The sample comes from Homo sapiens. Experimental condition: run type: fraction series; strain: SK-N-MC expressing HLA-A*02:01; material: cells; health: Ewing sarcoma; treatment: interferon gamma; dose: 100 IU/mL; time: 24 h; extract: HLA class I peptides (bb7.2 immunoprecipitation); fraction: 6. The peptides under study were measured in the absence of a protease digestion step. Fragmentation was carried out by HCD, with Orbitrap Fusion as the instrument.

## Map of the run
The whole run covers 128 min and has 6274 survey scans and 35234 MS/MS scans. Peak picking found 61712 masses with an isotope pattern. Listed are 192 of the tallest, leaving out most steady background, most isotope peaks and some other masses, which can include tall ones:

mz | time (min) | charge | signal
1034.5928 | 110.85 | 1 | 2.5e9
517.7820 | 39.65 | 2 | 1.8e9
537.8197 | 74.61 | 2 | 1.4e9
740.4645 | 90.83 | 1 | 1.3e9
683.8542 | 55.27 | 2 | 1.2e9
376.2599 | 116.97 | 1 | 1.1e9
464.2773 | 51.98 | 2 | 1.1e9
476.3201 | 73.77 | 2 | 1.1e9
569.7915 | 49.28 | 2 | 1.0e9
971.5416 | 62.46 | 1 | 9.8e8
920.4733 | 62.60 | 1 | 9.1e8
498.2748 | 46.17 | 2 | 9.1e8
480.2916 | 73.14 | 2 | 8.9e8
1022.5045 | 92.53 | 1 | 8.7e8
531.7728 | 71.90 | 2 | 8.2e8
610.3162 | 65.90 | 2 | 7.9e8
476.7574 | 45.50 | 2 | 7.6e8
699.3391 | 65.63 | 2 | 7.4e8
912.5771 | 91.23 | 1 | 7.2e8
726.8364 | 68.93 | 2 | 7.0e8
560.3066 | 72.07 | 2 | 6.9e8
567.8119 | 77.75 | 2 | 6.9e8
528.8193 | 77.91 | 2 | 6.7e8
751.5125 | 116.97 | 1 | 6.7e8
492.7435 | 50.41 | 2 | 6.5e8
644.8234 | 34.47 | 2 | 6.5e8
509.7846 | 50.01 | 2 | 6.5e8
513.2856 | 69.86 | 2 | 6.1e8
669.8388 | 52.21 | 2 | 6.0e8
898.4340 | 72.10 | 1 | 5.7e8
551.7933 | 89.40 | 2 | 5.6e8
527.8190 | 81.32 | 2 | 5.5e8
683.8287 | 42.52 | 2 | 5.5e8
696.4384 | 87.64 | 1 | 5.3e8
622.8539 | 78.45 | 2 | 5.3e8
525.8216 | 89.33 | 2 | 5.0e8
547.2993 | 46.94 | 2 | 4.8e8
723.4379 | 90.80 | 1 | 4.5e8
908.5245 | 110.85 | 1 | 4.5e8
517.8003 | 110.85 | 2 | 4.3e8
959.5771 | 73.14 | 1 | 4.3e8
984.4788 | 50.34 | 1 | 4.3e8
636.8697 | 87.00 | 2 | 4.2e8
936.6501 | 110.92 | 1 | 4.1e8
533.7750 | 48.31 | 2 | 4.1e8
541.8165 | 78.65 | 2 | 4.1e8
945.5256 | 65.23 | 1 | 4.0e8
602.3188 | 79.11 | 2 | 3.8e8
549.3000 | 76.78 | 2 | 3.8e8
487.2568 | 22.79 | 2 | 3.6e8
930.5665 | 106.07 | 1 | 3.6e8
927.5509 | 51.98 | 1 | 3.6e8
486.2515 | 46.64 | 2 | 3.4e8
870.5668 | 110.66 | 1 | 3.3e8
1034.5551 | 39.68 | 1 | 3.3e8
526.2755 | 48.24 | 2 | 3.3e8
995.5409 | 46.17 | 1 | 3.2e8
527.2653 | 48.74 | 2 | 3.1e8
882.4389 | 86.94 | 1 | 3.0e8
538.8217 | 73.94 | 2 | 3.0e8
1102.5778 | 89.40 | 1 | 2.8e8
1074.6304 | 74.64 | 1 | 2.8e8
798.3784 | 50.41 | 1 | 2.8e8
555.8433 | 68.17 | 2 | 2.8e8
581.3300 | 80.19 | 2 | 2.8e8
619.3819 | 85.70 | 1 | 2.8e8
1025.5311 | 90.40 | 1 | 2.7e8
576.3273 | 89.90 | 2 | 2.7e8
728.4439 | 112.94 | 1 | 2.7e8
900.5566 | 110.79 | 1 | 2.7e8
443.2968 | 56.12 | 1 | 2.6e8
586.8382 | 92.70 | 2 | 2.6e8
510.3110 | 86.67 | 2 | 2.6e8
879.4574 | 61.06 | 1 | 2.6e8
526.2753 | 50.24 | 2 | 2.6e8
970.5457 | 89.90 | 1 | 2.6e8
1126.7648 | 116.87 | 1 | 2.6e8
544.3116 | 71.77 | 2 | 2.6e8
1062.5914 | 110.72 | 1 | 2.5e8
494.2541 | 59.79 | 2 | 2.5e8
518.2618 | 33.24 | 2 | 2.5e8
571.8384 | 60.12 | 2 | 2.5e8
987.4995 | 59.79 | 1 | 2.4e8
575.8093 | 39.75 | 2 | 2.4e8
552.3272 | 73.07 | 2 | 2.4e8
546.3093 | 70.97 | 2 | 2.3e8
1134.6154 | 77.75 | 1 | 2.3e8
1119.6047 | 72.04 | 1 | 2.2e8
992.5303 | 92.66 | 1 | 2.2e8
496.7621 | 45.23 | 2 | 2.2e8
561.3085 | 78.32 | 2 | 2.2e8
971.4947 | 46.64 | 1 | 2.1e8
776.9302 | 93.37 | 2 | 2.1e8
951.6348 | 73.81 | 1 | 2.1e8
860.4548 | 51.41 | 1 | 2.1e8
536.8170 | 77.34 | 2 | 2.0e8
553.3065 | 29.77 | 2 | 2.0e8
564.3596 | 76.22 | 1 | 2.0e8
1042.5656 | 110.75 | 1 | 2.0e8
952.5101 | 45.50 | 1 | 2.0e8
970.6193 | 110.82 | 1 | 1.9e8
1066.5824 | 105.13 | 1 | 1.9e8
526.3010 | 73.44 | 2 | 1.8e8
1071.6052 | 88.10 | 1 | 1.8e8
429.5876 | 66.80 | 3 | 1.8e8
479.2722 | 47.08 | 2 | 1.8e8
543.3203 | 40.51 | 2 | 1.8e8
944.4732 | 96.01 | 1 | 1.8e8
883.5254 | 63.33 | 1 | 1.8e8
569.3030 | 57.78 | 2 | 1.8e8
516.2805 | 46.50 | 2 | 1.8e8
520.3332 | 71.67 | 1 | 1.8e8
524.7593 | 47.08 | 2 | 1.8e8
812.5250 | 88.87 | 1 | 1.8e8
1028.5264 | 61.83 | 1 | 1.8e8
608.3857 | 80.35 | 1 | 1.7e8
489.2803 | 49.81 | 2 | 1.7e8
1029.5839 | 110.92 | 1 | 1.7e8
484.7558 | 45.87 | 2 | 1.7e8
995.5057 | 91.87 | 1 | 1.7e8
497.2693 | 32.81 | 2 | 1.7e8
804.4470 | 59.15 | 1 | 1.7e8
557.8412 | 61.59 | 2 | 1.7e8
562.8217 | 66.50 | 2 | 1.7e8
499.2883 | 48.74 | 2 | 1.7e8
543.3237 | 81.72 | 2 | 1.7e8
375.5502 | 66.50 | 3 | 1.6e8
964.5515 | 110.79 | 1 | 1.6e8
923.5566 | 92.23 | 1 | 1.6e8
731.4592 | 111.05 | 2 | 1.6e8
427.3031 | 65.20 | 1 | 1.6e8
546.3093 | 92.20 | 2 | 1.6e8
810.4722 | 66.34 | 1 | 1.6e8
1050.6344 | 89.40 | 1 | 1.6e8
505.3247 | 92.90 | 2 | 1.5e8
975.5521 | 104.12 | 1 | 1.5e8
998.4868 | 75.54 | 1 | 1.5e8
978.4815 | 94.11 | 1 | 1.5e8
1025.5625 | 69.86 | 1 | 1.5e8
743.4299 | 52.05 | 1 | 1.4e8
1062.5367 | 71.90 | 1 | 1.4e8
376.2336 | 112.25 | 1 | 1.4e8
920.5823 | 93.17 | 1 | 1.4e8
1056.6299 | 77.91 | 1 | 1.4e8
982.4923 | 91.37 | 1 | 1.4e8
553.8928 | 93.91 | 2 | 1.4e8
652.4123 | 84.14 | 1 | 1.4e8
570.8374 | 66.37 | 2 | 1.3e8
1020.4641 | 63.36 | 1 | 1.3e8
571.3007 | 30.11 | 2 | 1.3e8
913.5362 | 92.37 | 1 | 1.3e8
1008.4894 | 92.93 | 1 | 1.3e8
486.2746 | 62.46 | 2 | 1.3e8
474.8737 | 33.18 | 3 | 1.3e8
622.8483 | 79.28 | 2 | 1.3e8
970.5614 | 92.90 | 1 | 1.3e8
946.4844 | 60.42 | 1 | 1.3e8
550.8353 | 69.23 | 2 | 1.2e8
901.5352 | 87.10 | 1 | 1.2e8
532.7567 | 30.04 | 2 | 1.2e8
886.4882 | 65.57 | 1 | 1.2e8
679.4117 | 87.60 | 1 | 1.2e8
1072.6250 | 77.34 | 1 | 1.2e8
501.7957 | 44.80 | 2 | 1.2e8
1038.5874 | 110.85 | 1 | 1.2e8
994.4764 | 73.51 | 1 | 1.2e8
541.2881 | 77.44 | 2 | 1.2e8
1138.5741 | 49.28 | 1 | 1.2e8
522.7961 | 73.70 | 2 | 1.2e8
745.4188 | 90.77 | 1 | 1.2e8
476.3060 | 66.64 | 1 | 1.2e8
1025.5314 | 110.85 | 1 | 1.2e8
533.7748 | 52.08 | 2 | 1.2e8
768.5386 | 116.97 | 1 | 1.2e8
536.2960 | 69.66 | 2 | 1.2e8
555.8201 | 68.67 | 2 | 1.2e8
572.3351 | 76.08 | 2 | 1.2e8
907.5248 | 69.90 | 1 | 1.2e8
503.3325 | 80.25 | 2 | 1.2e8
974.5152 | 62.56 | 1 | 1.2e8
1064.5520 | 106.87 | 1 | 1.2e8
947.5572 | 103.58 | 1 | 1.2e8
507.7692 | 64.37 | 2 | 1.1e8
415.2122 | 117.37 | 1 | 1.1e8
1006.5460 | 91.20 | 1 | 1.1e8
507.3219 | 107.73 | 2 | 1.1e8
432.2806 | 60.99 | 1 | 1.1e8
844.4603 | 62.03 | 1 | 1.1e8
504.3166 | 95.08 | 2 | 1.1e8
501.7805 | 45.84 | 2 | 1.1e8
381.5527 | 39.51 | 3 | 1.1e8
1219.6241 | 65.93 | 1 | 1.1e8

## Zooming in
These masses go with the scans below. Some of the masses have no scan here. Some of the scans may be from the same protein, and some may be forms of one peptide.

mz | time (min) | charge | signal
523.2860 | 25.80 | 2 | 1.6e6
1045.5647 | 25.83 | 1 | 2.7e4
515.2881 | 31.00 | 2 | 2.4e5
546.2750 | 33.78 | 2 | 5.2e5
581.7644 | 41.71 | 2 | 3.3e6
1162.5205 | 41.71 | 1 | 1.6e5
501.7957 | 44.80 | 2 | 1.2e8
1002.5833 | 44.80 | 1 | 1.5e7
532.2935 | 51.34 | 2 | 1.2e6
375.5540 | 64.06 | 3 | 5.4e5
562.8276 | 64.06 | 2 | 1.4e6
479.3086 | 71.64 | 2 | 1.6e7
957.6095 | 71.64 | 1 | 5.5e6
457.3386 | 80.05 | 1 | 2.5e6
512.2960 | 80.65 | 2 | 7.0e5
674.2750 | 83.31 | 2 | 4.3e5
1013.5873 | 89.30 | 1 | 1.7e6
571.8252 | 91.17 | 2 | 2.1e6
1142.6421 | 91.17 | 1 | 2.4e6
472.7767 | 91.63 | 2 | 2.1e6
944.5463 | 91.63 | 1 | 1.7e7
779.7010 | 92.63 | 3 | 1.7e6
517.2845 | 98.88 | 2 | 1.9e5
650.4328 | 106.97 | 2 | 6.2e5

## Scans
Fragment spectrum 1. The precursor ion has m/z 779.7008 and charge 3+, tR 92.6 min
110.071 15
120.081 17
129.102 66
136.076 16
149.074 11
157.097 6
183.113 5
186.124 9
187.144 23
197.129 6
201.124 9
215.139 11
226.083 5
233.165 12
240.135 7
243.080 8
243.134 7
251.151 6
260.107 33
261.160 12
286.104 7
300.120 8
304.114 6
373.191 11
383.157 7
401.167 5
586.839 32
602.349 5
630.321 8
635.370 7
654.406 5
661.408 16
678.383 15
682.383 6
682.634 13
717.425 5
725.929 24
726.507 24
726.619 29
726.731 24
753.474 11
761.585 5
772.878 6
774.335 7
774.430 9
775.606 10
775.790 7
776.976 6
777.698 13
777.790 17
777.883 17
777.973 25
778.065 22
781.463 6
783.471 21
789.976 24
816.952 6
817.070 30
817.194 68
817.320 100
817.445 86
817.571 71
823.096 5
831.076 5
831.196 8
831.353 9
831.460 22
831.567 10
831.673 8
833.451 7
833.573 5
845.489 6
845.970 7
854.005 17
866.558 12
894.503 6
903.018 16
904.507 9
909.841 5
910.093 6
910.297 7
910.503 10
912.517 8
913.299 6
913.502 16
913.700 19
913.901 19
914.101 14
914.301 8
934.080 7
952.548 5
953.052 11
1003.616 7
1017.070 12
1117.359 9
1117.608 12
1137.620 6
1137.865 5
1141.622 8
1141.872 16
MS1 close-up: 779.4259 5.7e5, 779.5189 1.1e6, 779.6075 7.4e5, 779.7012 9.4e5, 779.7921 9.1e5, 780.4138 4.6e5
Fragment ions: no ion series assigned
Suggested sequence: unidentified

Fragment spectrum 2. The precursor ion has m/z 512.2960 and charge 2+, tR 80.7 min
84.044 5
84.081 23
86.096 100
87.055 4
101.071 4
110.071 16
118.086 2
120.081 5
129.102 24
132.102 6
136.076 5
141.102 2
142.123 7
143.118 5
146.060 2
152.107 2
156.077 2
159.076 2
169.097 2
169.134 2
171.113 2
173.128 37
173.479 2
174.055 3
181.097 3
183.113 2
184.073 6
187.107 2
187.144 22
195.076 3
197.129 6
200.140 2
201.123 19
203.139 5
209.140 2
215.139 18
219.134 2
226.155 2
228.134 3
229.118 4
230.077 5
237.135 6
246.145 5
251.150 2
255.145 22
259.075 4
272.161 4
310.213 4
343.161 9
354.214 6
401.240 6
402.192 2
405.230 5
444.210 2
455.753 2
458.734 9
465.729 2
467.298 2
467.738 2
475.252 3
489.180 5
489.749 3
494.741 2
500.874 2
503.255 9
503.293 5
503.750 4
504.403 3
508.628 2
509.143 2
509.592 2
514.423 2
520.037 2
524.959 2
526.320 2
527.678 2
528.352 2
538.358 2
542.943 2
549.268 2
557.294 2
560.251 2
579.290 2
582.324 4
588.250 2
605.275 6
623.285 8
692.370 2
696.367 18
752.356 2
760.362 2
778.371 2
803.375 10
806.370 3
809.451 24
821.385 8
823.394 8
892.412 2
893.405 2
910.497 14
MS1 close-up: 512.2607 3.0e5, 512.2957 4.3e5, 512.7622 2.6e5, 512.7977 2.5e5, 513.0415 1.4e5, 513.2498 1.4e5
Fragment ions:
- y1 +V, 118.086
- y2 +H, 255.145
- y3 +V, 354.214
- y4 +I, 467.298
- y5 +D, 582.324
- y6 +N, 696.367
- y7 +I, 809.451
- y7++, 405.230
- y8 +T, 910.497
- y8++, 455.753
- b2 +IT, 215.139
- b5 +IND, 557.294
- y2-H2O, 237.135
- b2-H2O, 197.129
- b3-H2O, 310.213
- a2, 187.144
- precursor-H2O++, 503.293
- int IN-CO, 200.140
- int DI-CO, 201.123
- int IN, 228.134
- int DI, 229.118
- int ND, 230.077
- int IND, 343.161
- int TIND, 444.210
- Imm-L/I, 86.096
- Imm-N, 87.055
- Imm-H, 110.071
Suggested sequence: ITINDIVHV
Estimated probability: 0.99
Next best: none in contention
Protein: ATP-dependent RNA helicase DHX30 (DHX30, Q7L2E3)

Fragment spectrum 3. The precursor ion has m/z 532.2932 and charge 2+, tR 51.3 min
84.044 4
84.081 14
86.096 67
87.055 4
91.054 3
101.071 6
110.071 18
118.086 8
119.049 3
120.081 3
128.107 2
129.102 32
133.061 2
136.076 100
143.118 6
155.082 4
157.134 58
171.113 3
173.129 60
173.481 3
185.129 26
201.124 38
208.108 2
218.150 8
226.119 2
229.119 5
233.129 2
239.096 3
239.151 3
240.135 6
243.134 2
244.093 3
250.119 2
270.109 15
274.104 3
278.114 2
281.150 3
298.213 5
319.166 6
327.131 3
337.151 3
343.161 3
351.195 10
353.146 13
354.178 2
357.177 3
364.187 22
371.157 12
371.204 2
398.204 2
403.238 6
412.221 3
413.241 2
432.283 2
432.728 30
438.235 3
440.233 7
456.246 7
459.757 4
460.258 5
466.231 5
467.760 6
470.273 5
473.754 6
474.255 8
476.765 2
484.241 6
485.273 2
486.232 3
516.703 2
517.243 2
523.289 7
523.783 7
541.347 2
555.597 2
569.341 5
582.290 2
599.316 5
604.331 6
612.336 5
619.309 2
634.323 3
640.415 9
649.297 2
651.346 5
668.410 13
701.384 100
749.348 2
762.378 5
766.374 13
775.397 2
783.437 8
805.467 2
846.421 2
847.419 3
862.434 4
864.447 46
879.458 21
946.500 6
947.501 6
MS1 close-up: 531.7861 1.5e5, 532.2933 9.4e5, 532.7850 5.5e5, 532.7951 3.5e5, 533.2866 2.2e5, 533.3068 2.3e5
Fragment ions:
- y1 +V, 118.086
- y2 +Y, 281.150
- y4 +KN, 523.289
- y5 +Q, 651.346
- y6 +D, 766.374
- y7 +L, 879.458
- y7++, 440.233
- b2 +AI, 185.129
- b3 +L, 298.213
- b4 +D, 413.241
- b7 +QKN, 783.437
- b8 +Y, 946.500
- b8++, 473.754
- y5-NH3, 634.323
- y6-NH3, 749.348
- y7-NH3, 862.434
- a2, 157.134
- precursor-NH3++, 523.783
- int LDQ, 357.177
- int QKN, 371.204
- int LDQK, 485.273
- int DQKN, 486.232
- Imm-Q-NH3, 84.044
- Imm-K-NH3, 84.081
- Imm-L/I, 86.096
- Imm-N, 87.055
- Imm-Q, 101.071
- Imm-Y, 136.076
- b8++ isotope, 474.255
- b8 isotope, 947.501
Suggested sequence: AILDQKNYV
Estimated probability: 0.99
Next best: none in contention
Protein: RUN and FYVE domain-containing protein 2 (RUFY2, Q8WXA3) (or a close relative)
Probable co-eluting peptide: SLYPGDTIKA/2 at m/z 532.79, with b2 201.124, y2 218.150, b3 364.187, y4 432.283, y6 604.331, y7 701.384, b8 847.419, y8 864.447

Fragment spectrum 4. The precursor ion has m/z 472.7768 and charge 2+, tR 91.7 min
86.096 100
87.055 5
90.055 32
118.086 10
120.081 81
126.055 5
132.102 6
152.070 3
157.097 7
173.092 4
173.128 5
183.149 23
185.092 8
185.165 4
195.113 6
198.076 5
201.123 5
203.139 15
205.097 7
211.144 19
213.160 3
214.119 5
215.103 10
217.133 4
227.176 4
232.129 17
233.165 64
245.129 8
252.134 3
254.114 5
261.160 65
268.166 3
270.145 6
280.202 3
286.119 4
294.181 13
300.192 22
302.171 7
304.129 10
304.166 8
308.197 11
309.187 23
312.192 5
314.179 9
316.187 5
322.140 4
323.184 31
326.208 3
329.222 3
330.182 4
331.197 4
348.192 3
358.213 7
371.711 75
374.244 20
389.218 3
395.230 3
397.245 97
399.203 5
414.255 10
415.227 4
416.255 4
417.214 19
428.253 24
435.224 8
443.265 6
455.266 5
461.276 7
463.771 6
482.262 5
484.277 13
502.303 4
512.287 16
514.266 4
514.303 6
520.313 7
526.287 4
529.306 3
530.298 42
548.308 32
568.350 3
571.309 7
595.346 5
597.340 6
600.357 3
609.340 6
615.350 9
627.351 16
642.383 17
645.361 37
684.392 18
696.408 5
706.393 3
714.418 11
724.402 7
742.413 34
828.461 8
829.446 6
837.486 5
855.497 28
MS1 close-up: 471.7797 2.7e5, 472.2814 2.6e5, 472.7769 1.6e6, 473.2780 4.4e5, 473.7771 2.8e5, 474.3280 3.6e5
Fragment ions:
- y1 +A, 90.055
- y2 +L, 203.139
- y3 +P, 300.192
- y4 +P, 397.245
- y5 +S, 484.277
- y6 +S, 571.309
- y7 +L, 684.392
- b2 +FL, 261.160
- b3 +L, 374.244
- b4 +S, 461.276
- b5 +S, 548.308
- b6 +P, 645.361
- b7 +P, 742.413
- b8 +L, 855.497
- b4-H2O, 443.265
- b5-H2O, 530.298
- b6-H2O, 627.351
- b7-H2O, 724.402
- b8-H2O, 837.486
- a2, 233.165
- a5, 520.313
- a7, 714.418
- precursor-H2O++, 463.771
- int SP-CO, 157.097
- int LS-CO, 173.128
- int PL-CO, 183.149
- int SP, 185.092
- int PP, 195.113
- int LS, 201.123
- int PL, 211.144
- int LL, 227.176
- int PPL, 308.197
- int SPPL, 395.230
- Imm-L/I, 86.096
- Imm-F, 120.081
Suggested sequence: FLLSSPPLA
Estimated probability: 0.99
Next best: none in contention
Protein: Homeobox protein Nkx-6.1 (NKX6-1, P78426)

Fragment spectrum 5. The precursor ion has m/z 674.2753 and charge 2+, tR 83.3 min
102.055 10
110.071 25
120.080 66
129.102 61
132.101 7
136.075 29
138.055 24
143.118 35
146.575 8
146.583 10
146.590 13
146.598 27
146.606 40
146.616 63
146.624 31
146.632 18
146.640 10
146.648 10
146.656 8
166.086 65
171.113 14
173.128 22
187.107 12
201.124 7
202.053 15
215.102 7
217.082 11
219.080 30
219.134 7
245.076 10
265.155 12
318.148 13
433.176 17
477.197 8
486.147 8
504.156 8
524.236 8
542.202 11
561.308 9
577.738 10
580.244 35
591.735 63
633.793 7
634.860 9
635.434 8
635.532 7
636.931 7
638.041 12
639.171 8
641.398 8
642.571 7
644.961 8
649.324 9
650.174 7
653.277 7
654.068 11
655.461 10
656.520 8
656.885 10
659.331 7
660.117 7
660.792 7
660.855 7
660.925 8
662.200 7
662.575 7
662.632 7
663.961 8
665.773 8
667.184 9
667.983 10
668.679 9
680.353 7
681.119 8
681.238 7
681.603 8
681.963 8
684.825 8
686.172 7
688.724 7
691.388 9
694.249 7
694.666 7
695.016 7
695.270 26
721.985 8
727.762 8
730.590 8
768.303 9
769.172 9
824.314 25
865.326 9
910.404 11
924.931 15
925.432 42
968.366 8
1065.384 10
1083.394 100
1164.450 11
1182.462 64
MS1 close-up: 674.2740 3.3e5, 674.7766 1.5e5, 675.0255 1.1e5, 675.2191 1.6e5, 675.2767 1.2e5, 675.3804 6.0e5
Fragment ions:
- y1 +F, 166.086
- y2 +V, 265.155
- y5 +GSD, 524.236
- y6 +E, 653.277
- y7 +D, 768.303
- b2 +AM(ox), 219.080
- b3 +V, 318.148
- b4 +D, 433.176
- b5 +F, 580.244
- b6 +D, 695.270
- b7 +E, 824.314
- b9 +GS, 968.366
- b10 +D, 1083.394
- b11 +V, 1182.462
- b10-H2O, 1065.384
- b11-H2O, 1164.450
- int VDFD, 477.197
- Imm-E, 102.055
- Imm-F, 120.080
Suggested sequence: AM(ox)VDFDEGSDVF
Estimated probability: 0.99
Next best: none in contention
Protein: Dolichyl-diphosphooligosaccharide--protein glycosyltransferase subunit MAGT1 (MAGT1, Q9H0U3)

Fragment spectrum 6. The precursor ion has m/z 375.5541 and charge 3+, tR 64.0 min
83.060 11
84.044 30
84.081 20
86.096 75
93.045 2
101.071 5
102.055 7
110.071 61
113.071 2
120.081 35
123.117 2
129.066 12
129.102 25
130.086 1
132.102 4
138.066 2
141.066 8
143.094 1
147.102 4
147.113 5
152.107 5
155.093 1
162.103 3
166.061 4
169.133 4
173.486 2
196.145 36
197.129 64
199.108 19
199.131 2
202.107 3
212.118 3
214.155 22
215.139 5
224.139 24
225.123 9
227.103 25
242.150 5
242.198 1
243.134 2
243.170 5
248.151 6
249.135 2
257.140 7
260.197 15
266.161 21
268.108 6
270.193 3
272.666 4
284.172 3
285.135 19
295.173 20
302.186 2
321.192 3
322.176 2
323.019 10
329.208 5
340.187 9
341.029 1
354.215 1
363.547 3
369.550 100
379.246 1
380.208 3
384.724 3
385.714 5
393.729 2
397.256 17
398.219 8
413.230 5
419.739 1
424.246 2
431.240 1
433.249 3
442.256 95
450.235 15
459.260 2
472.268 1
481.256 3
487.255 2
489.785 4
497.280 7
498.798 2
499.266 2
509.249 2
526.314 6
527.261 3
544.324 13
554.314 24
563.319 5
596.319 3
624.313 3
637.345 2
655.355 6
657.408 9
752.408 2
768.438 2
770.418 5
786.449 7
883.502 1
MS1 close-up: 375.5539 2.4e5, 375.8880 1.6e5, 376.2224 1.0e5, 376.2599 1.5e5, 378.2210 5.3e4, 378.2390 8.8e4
Fragment ions:
- y1 +I, 132.102
- y2 +K, 260.197
- y3 +H, 397.256
- y3++, 199.131
- y4 +F, 544.324
- y4++, 272.666
- y5 +L, 657.408
- y5++, 329.208
- y6 +E, 786.449
- y6++, 393.729
- y7 +P, 883.502
- y7++, 442.256
- y7+++, 295.173
- y8++ +L, 498.798
- b2 +QL, 242.150
- b8++, 497.280
- y2-NH3, 243.170
- y3-H2O, 379.246
- y4-H2O, 526.314
- y6-H2O, 768.438
- y6-H2O++, 384.724
- y7-H2O++, 433.249
- b2-H2O, 224.139
- b2-NH3, 225.123
- b3-H2O, 321.192
- b3-NH3, 322.176
- b4-H2O, 450.235
- b5-H2O, 563.319
- a1, 101.071
- a2, 214.155
- precursor-H2O+++, 369.550
- int PE-CO, 199.108
- int EL-CO, 215.139
- int PE, 227.103
- int EL, 243.134
- int FH-CO, 257.140
- int HK, 266.161
- int FH, 285.135
- int LPE, 340.187
- int LFH, 398.219
- int FHK, 413.230
- int PELF, 487.255
- int ELFH, 527.261
- int PELFH, 624.313
- int PELFHK, 752.408
- Imm-E-H2O, 84.044
- Imm-K-NH3, 84.081
- Imm-L/I, 86.096
- Imm-E, 102.055
- Imm-H, 110.071
- Imm-F, 120.081
Suggested sequence: QLPELFHKI
Estimated probability: 0.99
Next best: none in contention
Protein: Voltage-gated potassium channel subunit beta-2 (KCNAB2, Q13303)

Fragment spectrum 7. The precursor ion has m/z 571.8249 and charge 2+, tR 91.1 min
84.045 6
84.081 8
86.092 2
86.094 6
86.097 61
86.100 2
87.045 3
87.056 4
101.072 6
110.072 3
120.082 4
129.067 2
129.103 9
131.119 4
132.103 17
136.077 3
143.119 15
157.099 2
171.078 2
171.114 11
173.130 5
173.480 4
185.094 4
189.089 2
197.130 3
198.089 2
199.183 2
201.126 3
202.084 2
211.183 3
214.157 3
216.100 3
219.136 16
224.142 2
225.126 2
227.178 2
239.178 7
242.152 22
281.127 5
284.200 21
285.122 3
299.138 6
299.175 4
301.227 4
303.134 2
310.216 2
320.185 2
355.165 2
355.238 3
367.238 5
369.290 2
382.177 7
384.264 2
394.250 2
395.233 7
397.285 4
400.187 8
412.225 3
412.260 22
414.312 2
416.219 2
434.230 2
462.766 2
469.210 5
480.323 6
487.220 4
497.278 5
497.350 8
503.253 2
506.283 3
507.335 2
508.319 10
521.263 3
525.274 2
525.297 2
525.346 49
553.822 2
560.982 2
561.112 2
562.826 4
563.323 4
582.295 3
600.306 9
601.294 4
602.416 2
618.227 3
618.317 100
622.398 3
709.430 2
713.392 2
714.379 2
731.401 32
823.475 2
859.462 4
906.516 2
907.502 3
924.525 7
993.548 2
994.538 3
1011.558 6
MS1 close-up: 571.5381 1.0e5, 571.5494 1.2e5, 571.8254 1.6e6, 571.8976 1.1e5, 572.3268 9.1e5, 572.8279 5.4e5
Fragment ions:
- y1 +L, 132.103
- y2 +S, 219.136
- y3 +T, 320.185
- y4 +N, 434.230
- y5 +S, 521.263
- y6 +P, 618.317
- y7 +L, 731.401
- y8 +Q, 859.462
- b2 +GL, 171.114
- b3 +L, 284.200
- b4 +Q, 412.260
- b5 +L, 525.346
- b6 +P, 622.398
- b7 +S, 709.430
- b8 +N, 823.475
- b9 +T, 924.525
- b10 +S, 1011.558
- y2-H2O, 201.126
- y4-H2O, 416.219
- y5-H2O, 503.253
- y6-H2O, 600.306
- y6-NH3, 601.294
- y7-H2O, 713.392
- y7-NH3, 714.379
- b4-H2O, 394.250
- b4-NH3, 395.233
- b5-H2O, 507.335
- b5-NH3, 508.319
- b9-H2O, 906.516
- b9-NH3, 907.502
- b10-H2O, 993.548
- b10-NH3, 994.538
- a2, 143.119
- a4, 384.264
- a5, 497.350
- precursor-H2O++, 562.826
- precursor-NH3++, 563.323
- int PS-CO, 157.099
- int TS-H2O, 171.078
- int PS, 185.094
- int TS, 189.089
- int NT-H2O, 198.089
- int LL-CO, 199.183
- int SN, 202.084
- int LQ-CO, 214.157
- int NT, 216.100
- int LL, 227.178
- int LQ, 242.152
- int PSN-H2O, 281.127
- int SNT-H2O, 285.122
- int PSN, 299.138
- int SNT, 303.134
- int LLQ, 355.238
- int PSNT, 400.187
- int LPSN, 412.225
- int PSNTS, 487.220
- Imm-Q-NH3, 84.045
- Imm-L/I, 86.097
- Imm-N, 87.056
- Imm-Q, 101.072
Suggested sequence: GLLQLPSNTSL
Estimated probability: 0.99
Next best: none in contention
Protein: Mini-chromosome maintenance complex-binding protein (MCMBP, Q9BTE3)

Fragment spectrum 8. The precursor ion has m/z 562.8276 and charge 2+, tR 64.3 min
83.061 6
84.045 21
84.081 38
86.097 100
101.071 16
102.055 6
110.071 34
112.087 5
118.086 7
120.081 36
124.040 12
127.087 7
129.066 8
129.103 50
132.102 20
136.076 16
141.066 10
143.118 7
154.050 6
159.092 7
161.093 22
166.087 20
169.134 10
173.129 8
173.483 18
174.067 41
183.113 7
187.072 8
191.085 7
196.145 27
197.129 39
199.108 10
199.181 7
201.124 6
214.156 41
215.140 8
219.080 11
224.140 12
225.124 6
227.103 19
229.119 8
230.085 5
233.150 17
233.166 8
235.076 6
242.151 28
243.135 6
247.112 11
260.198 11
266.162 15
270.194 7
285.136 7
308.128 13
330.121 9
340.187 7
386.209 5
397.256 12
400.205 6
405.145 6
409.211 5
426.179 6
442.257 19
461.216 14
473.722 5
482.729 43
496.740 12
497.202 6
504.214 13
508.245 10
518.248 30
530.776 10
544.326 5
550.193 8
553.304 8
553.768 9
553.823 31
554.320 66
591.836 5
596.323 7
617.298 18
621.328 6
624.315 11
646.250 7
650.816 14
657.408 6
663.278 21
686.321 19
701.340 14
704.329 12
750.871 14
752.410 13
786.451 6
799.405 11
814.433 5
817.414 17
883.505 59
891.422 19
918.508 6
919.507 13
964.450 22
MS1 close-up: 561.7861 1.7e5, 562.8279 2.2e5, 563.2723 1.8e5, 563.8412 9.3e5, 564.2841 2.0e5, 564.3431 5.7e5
Same neutral mass as scan 6, in a different charge state and at about the same time. Shared peaks include that scan's y1, y2, y3, y4, y5, y6, y7 and y7++.
Fragment ions:
- y1 +I, 132.102
- y2 +K, 260.198
- y3 +H, 397.256
- y4 +F, 544.326
- y5 +L, 657.408
- y6 +E, 786.451
- y7 +P, 883.505
- y7++, 442.257
- b2 +QL, 242.151
- b2-H2O, 224.140
- b2-NH3, 225.124
- a1, 101.071
- a2, 214.156
- precursor-H2O++, 553.823
- precursor-NH3++, 554.320
- int LPE, 340.187
- int PELFH, 624.315
- int PELFHK, 752.410
- Imm-E-H2O, 84.045
- Imm-K-NH3, 84.081
- Imm-L/I, 86.097
- Imm-E, 102.055
- Imm-H, 110.071
- Imm-F, 120.081
Suggested sequence: QLPELFHKI
Estimated probability: 0.99
Next best: none in contention
Protein: Voltage-gated potassium channel subunit beta-2 (KCNAB2, Q13303)

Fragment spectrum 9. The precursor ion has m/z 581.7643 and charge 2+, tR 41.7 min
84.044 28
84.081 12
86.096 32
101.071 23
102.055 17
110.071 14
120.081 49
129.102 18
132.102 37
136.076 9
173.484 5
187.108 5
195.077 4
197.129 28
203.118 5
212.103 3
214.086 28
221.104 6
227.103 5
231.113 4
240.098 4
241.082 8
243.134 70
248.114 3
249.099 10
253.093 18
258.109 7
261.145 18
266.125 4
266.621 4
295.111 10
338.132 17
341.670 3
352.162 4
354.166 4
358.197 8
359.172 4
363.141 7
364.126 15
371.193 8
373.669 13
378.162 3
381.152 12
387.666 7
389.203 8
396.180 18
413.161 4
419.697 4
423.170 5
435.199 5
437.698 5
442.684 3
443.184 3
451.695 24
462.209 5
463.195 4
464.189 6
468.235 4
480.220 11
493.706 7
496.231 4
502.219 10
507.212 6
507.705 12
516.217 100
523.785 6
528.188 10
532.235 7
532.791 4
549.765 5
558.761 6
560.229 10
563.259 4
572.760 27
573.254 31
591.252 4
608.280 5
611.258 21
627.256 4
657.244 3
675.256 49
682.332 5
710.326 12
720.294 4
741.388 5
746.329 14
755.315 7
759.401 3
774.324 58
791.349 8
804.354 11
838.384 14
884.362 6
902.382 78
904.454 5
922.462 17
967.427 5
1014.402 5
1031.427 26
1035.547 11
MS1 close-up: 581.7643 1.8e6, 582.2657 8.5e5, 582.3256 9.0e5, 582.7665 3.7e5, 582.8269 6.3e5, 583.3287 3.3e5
Fragment ions:
- y1 +L, 132.102
- y2 +E, 261.145
- y3 +Q, 389.203
- b2 +FM(ox), 295.111
- b3 +Q, 423.170
- b4 +H, 560.229
- b5 +D, 675.256
- b5++, 338.132
- b6 +V, 774.324
- b6++, 387.666
- b7 +Q, 902.382
- b7++, 451.695
- b8 +E, 1031.427
- b8++, 516.217
- y2-H2O, 243.134
- y3-H2O, 371.193
- b2-CH4SO, 231.113
- b3-CH4SO, 359.172
- b4-CH4SO, 496.231
- b5-CH4SO, 611.258
- b5-H2O, 657.244
- b6-CH4SO, 710.326
- b7-CH4SO, 838.384
- b7-NH3++, 443.184
- b8-CH4SO, 967.427
- b8-NH3, 1014.402
- b8-H2O++, 507.212
- b8-NH3++, 507.705
- a4, 532.235
- a6, 746.329
- precursor-CH4SO++, 549.765
- precursor-H2O++, 572.760
- precursor-NH3++, 573.254
- int QE-H2O, 240.098
- int HD, 253.093
- int QE, 258.109
- int QH, 266.125
- int HDV, 352.162
- int QHD, 381.152
- int M(ox)QH, 413.161
- int QHDV, 480.220
- int M(ox)QHD, 528.188
- Imm-E-H2O, 84.044
- Imm-L/I, 86.096
- Imm-Q, 101.071
- Imm-E, 102.055
- Imm-H, 110.071
- Imm-F, 120.081
Suggested sequence: FM(ox)QHDVQEL
Estimated probability: 0.99
Next best: none in contention
Protein: Ubiquitin carboxyl-terminal hydrolase 7 (USP7, Q93009)

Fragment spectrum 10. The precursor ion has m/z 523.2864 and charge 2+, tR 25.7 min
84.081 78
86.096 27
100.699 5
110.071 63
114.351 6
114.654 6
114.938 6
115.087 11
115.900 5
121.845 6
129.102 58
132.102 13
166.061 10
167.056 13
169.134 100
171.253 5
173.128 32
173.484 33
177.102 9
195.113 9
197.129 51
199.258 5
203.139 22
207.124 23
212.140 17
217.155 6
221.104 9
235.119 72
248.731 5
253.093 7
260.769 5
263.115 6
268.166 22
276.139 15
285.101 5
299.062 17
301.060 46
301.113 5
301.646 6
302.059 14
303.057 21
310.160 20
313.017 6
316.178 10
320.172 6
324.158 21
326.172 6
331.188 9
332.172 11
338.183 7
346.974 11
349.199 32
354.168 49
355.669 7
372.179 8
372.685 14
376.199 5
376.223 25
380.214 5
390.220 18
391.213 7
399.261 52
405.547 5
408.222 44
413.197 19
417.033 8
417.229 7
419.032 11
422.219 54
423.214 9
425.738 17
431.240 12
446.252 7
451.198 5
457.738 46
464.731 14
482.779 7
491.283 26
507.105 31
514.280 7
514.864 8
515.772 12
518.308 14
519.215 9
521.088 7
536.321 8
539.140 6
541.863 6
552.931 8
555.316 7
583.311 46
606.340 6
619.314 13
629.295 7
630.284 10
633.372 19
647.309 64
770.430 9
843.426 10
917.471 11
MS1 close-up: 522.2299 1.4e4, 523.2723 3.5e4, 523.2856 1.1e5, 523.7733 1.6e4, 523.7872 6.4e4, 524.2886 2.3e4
Fragment ions:
- y1 +L, 132.102
- y2 +A, 203.139
- y4 +PV, 399.261
- y5 +H, 536.321
- y6 +P, 633.372
- y7 +H, 770.430
- y8 +M(ox), 917.471
- b2 +KM(ox), 276.139
- b3 +H, 413.197
- b5 +PH, 647.309
- b5++, 324.158
- b6++ +P, 372.685
- b7 +V, 843.426
- b7++, 422.219
- b8++ +A, 457.738
- b2-CH4SO, 212.140
- b3-CH4SO, 349.199
- b4-CH4SO, 446.252
- b5-CH4SO, 583.311
- b5-H2O, 629.295
- b5-NH3, 630.284
- a5, 619.314
- precursor-CH4SO++, 491.283
- precursor-H2O++, 514.280
- int PVA, 268.166
- int PHP, 332.172
- int HPH, 372.179
- int PHPV, 431.240
- int M(ox)HPH, 519.215
- Imm-K-NH3, 84.081
- Imm-L/I, 86.096
- Imm-H, 110.071
Suggested sequence: KM(ox)HPHPVAL
Estimated probability: 0.99
Next best: none in contention
Protein: WD repeat-containing protein 90 (WDR90, Q96KV7)

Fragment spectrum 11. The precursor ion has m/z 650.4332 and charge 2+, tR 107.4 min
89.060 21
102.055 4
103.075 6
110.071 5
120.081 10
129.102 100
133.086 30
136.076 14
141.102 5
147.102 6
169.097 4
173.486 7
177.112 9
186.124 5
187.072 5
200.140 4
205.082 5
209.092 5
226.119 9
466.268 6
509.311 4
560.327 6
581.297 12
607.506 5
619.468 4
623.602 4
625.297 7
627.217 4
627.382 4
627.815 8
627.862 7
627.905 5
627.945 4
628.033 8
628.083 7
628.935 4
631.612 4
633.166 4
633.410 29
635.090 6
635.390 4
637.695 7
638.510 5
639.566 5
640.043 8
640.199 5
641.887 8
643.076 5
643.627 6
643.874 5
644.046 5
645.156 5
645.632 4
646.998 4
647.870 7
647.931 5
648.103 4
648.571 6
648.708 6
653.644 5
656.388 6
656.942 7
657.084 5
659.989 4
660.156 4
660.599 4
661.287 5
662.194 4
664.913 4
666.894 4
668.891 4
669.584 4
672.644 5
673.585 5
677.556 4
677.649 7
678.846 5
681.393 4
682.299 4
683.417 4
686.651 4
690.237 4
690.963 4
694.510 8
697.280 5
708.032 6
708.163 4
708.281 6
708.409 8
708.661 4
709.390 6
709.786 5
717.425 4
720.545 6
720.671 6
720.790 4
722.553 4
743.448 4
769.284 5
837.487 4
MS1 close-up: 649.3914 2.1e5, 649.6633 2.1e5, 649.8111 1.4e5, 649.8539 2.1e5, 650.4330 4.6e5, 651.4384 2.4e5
Fragment ions: no ion series assigned
Suggested sequence: no reliable match

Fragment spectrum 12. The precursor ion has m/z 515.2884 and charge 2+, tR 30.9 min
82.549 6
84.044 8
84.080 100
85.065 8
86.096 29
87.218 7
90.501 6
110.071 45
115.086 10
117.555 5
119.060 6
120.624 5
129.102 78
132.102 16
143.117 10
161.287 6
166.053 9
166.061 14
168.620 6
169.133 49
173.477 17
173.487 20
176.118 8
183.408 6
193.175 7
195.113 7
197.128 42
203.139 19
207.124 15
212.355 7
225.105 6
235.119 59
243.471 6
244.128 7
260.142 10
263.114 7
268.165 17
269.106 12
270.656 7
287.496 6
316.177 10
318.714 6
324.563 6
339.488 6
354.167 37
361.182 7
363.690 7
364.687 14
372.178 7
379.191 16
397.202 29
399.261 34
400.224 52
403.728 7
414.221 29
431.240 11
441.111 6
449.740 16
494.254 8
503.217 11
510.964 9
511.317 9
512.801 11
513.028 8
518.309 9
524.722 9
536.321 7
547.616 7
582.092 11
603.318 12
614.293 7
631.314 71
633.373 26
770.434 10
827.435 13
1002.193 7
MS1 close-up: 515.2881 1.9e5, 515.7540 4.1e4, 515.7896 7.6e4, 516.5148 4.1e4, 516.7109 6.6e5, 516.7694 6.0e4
Compared with scan 10, the neutral mass is about 16.00 Da lighter. Shared peaks include that scan's y1, y2, y4, y5, y6 and y7. Shifted by that mass, divided by the ion's charge: scan 10's b2 to 260.142, b3 to 397.202, b5 to 631.314, b6++ to 364.687, b7 to 827.435.
Fragment ions:
- y1 +L, 132.102
- y2 +A, 203.139
- y4 +PV, 399.261
- y5 +H, 536.321
- y6 +P, 633.373
- y7 +H, 770.434
- b2 +KM, 260.142
- b3 +H, 397.202
- b4 +P, 494.254
- b5 +H, 631.314
- b6++ +P, 364.687
- b7 +V, 827.435
- b7++, 414.221
- b8++ +A, 449.740
- b3-H2O, 379.191
- b5-NH3, 614.293
- a5, 603.318
- int PVA, 268.165
- int HPH, 372.178
- int PHPV, 431.240
- int MHPH, 503.217
- Imm-K-NH3, 84.080
- Imm-L/I, 86.096
- Imm-H, 110.071
Suggested sequence: KMHPHPVAL
Estimated probability: 0.99
Next best: none in contention
Protein: WD repeat-containing protein 90 (WDR90, Q96KV7)

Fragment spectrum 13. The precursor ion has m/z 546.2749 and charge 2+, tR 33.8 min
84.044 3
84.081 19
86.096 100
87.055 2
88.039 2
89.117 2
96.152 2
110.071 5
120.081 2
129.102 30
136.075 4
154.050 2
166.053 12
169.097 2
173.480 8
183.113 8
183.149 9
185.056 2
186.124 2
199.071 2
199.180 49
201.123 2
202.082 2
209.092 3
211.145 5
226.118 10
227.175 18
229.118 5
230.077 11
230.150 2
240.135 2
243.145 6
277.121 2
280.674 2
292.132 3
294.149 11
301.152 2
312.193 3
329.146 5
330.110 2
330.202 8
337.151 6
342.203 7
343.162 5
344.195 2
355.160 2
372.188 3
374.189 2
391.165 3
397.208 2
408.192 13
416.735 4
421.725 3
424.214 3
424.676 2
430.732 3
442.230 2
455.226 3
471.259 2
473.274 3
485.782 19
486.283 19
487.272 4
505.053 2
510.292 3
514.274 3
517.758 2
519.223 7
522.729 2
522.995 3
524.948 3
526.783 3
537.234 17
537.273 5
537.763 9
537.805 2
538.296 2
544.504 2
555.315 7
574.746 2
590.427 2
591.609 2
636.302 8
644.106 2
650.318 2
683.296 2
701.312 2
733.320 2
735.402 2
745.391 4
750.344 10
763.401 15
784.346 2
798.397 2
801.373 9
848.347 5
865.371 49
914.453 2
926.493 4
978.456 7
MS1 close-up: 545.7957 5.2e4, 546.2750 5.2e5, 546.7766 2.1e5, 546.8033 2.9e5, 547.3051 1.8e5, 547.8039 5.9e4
Fragment ions:
- y1 +M(ox), 166.053
- y2 +K, 294.149
- y3 +N, 408.192
- y4 +E, 537.234
- y5 +V, 636.302
- y6 +N, 750.344
- y7 +D, 865.371
- y8 +L, 978.456
- b2 +LL, 227.175
- b3 +D, 342.203
- b5 +NV, 555.315
- b7 +EN, 798.397
- b8 +K, 926.493
- y2-CH4SO, 230.150
- y2-NH3, 277.121
- y3-CH4SO, 344.195
- y3-NH3, 391.165
- y4-H2O, 519.223
- y6-NH3, 733.320
- y7-CH4SO, 801.373
- y7-NH3, 848.347
- y7-NH3++, 424.676
- y8-CH4SO, 914.453
- a2, 199.180
- precursor-CH4SO++, 514.274
- precursor-H2O++, 537.273
- precursor-NH3++, 537.763
- int LD-CO, 201.123
- int DN-CO, 202.082
- int LD, 229.118
- int DN, 230.077
- int NK, 243.145
- int DNV, 329.146
- int LDN, 343.162
- int ENK, 372.188
- int LDNV, 442.230
- int VENK, 471.259
- Imm-E-H2O, 84.044
- Imm-K-NH3, 84.081
- Imm-L/I, 86.096
- Imm-N, 87.055
- Imm-D, 88.039
Suggested sequence: LLDNVENKM(ox)
Estimated probability: 0.99
Next best: none in contention
Protein: Ubiquitin carboxyl-terminal hydrolase 7 (USP7, Q93009)

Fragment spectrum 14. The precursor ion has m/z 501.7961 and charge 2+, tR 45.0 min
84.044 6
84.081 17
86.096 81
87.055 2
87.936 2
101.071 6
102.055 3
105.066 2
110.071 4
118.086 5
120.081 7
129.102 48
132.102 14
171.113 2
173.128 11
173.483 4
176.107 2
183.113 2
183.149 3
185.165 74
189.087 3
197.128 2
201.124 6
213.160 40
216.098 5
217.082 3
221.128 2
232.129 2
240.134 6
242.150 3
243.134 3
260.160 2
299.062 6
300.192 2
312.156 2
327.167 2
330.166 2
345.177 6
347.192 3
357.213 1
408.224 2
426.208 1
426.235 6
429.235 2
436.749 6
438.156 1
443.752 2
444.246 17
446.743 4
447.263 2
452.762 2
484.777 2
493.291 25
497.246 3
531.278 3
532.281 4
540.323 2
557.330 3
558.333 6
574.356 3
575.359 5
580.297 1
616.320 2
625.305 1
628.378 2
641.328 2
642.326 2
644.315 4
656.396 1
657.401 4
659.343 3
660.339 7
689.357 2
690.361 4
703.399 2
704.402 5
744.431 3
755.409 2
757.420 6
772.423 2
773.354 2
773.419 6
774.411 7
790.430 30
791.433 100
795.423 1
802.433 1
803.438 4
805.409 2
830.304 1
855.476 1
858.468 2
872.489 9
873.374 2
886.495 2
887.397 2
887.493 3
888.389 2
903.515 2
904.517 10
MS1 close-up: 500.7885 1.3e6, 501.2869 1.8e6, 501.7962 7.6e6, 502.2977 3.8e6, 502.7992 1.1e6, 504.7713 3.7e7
Fragment ions:
- y1 +L, 132.102
- y2 +Q, 260.160
- y3 +S, 347.192
- y5 +KV, 574.356
- y6 +E, 703.399
- y7 +S, 790.430
- y8 +L, 903.515
- b2 +VL, 213.160
- b3 +S, 300.192
- b4 +E, 429.235
- b5 +K, 557.330
- b6 +V, 656.396
- y2-H2O, 242.150
- y2-NH3, 243.134
- y3-NH3, 330.166
- y7-H2O, 772.423
- y8-NH3, 886.495
- y8-NH3++, 443.752
- a2, 185.165
- int LS-CO, 173.128
- int LS-H2O, 183.113
- int SE-CO, 189.087
- int LS, 201.124
- int SQ, 216.098
- int SE, 217.082
- int SEK-H2O, 327.167
- int SEK, 345.177
- int EKV, 357.213
- int SEKV, 444.246
- Imm-E-H2O, 84.044
- Imm-K-NH3, 84.081
- Imm-L/I, 86.096
- Imm-Q, 101.071
- Imm-E, 102.055
Suggested sequence: VLSEKVSQL
Estimated probability: 0.99
Next best: none in contention
Protein: Dolichyl-diphosphooligosaccharide--protein glycosyltransferase subunit MAGT1 (MAGT1, Q9H0U3)

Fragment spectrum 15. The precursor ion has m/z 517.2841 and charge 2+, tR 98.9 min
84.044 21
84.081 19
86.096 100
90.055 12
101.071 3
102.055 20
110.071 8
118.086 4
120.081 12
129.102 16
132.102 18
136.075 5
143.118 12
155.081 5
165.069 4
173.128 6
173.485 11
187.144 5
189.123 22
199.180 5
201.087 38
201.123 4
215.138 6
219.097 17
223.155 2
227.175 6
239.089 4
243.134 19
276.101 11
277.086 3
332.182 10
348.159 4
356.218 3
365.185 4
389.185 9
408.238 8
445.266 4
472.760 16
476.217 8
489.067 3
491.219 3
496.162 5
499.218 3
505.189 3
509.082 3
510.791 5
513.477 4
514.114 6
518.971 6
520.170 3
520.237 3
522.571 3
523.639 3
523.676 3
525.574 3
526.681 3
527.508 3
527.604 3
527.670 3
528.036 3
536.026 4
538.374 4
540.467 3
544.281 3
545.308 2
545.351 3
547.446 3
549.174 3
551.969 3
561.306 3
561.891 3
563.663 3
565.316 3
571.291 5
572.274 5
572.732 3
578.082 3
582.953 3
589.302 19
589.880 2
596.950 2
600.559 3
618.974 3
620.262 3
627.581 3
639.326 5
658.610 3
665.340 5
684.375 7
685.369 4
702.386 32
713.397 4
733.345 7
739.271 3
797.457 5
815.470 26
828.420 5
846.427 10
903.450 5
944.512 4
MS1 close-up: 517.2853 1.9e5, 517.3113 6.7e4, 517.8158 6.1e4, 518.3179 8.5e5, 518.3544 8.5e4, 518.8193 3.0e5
Fragment ions:
- y1 +A, 90.055
- y2 +E, 219.097
- y3 +L, 332.182
- y4 +L, 445.266
- b2 +SL, 201.123
- b3 +M(ox), 348.159
- b4 +Q, 476.217
- b5 +L, 589.302
- b6 +L, 702.386
- b7 +L, 815.470
- b8 +E, 944.512
- y2-H2O, 201.087
- b5-H2O, 571.291
- b5-NH3, 572.274
- b6-H2O, 684.375
- b7-H2O, 797.457
- a2, 173.128
- a5, 561.306
- int LL-CO, 199.180
- int LE-CO, 215.138
- int LL, 227.175
- int LE, 243.134
- int M(ox)Q, 276.101
- int LLE, 356.218
- int LM(ox)Q, 389.185
- Imm-E-H2O, 84.044
- Imm-L/I, 86.096
- Imm-Q, 101.071
- Imm-E, 102.055
Suggested sequence: SLM(ox)QLLLEA
Estimated probability: 0.99
Next best: none in contention
Protein: Exocyst complex component 6B (EXOC6B, Q9Y2D4)

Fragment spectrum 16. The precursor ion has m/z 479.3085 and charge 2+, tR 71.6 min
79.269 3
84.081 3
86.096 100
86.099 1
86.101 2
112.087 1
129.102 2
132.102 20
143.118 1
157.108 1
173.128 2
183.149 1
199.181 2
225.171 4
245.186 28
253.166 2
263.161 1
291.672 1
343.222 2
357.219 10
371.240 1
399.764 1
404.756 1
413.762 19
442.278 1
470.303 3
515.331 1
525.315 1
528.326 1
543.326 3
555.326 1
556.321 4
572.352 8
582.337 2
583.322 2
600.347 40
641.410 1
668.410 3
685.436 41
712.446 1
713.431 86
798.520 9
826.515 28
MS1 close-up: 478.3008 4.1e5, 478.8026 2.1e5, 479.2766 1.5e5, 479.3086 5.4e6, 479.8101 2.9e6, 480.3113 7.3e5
Fragment ions:
- y1 +L, 132.102
- y2 +L, 245.186
- b3 +RLT, 371.240
- b4 +A, 442.278
- b5 +T, 543.326
- b6 +G, 600.347
- b7 +I, 713.431
- b7++, 357.219
- b8 +L, 826.515
- b8++, 413.762
- b2-NH3, 253.166
- b5-H2O, 525.315
- b5-H2O++, 263.161
- b6-H2O, 582.337
- b6-NH3, 583.322
- b6-H2O++, 291.672
- b8-H2O++, 404.756
- a5, 515.331
- a6, 572.352
- a7, 685.436
- a8, 798.520
- precursor-H2O++, 470.303
- Imm-L/I, 86.096
- Imm-R-NH3, 112.087
Suggested sequence: RLTATGILL
Estimated probability: 0.99
Next best: none in contention
Protein: Tribbles homolog 3 (TRIB3, Q96RU7)

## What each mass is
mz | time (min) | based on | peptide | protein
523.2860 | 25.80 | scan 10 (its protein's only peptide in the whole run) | KM(ox)HPHPVAL | WDR90 (rests on one peptide)
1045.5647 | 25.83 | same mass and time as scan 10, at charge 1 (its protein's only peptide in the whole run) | KM(ox)HPHPVAL | WDR90 (rests on one peptide)
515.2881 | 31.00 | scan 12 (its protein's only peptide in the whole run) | KMHPHPVAL | WDR90 (rests on one peptide)
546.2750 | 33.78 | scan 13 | LLDNVENKM(ox) | USP7
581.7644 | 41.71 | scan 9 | FM(ox)QHDVQEL | USP7
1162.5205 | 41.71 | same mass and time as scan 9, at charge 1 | FM(ox)QHDVQEL | USP7
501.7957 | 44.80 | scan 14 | VLSEKVSQL | MAGT1
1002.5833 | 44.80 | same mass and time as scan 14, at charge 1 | VLSEKVSQL | MAGT1
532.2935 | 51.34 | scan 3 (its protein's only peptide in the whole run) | AILDQKNYV | RUFY2 (or a close relative) (rests on one peptide)
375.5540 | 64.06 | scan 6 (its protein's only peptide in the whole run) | QLPELFHKI | KCNAB2 (rests on one peptide)
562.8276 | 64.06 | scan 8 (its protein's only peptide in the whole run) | QLPELFHKI | KCNAB2 (rests on one peptide)
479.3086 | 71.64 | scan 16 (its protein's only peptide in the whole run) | RLTATGILL | TRIB3 (rests on one peptide)
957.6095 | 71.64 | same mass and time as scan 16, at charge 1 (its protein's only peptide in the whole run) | RLTATGILL | TRIB3 (rests on one peptide)
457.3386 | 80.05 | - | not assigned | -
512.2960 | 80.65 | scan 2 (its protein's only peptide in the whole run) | ITINDIVHV | DHX30 (rests on one peptide)
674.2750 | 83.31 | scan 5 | AM(ox)VDFDEGSDVF | MAGT1
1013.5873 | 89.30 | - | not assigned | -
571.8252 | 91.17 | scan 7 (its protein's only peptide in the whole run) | GLLQLPSNTSL | MCMBP (rests on one peptide)
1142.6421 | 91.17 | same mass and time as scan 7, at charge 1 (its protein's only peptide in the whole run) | GLLQLPSNTSL | MCMBP (rests on one peptide)
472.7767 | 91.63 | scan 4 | FLLSSPPLA | NKX6-1
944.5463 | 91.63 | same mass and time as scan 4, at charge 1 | FLLSSPPLA | NKX6-1
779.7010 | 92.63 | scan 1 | not assigned | -
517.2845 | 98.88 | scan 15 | SLM(ox)QLLLEA | EXOC6B
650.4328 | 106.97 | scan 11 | not assigned | -

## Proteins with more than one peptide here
- Scans 5 and 14: 2 peptides of Dolichyl-diphosphooligosaccharide--protein glycosyltransferase subunit MAGT1 (MAGT1, Q9H0U3). These scans cover residues 36-44 and 117-128 of its 335 residues.
- Scans 9 and 13: 2 peptides of Ubiquitin carboxyl-terminal hydrolase 7 (USP7, Q93009). These scans cover residues 291-299 and 303-311 of its 1102 residues.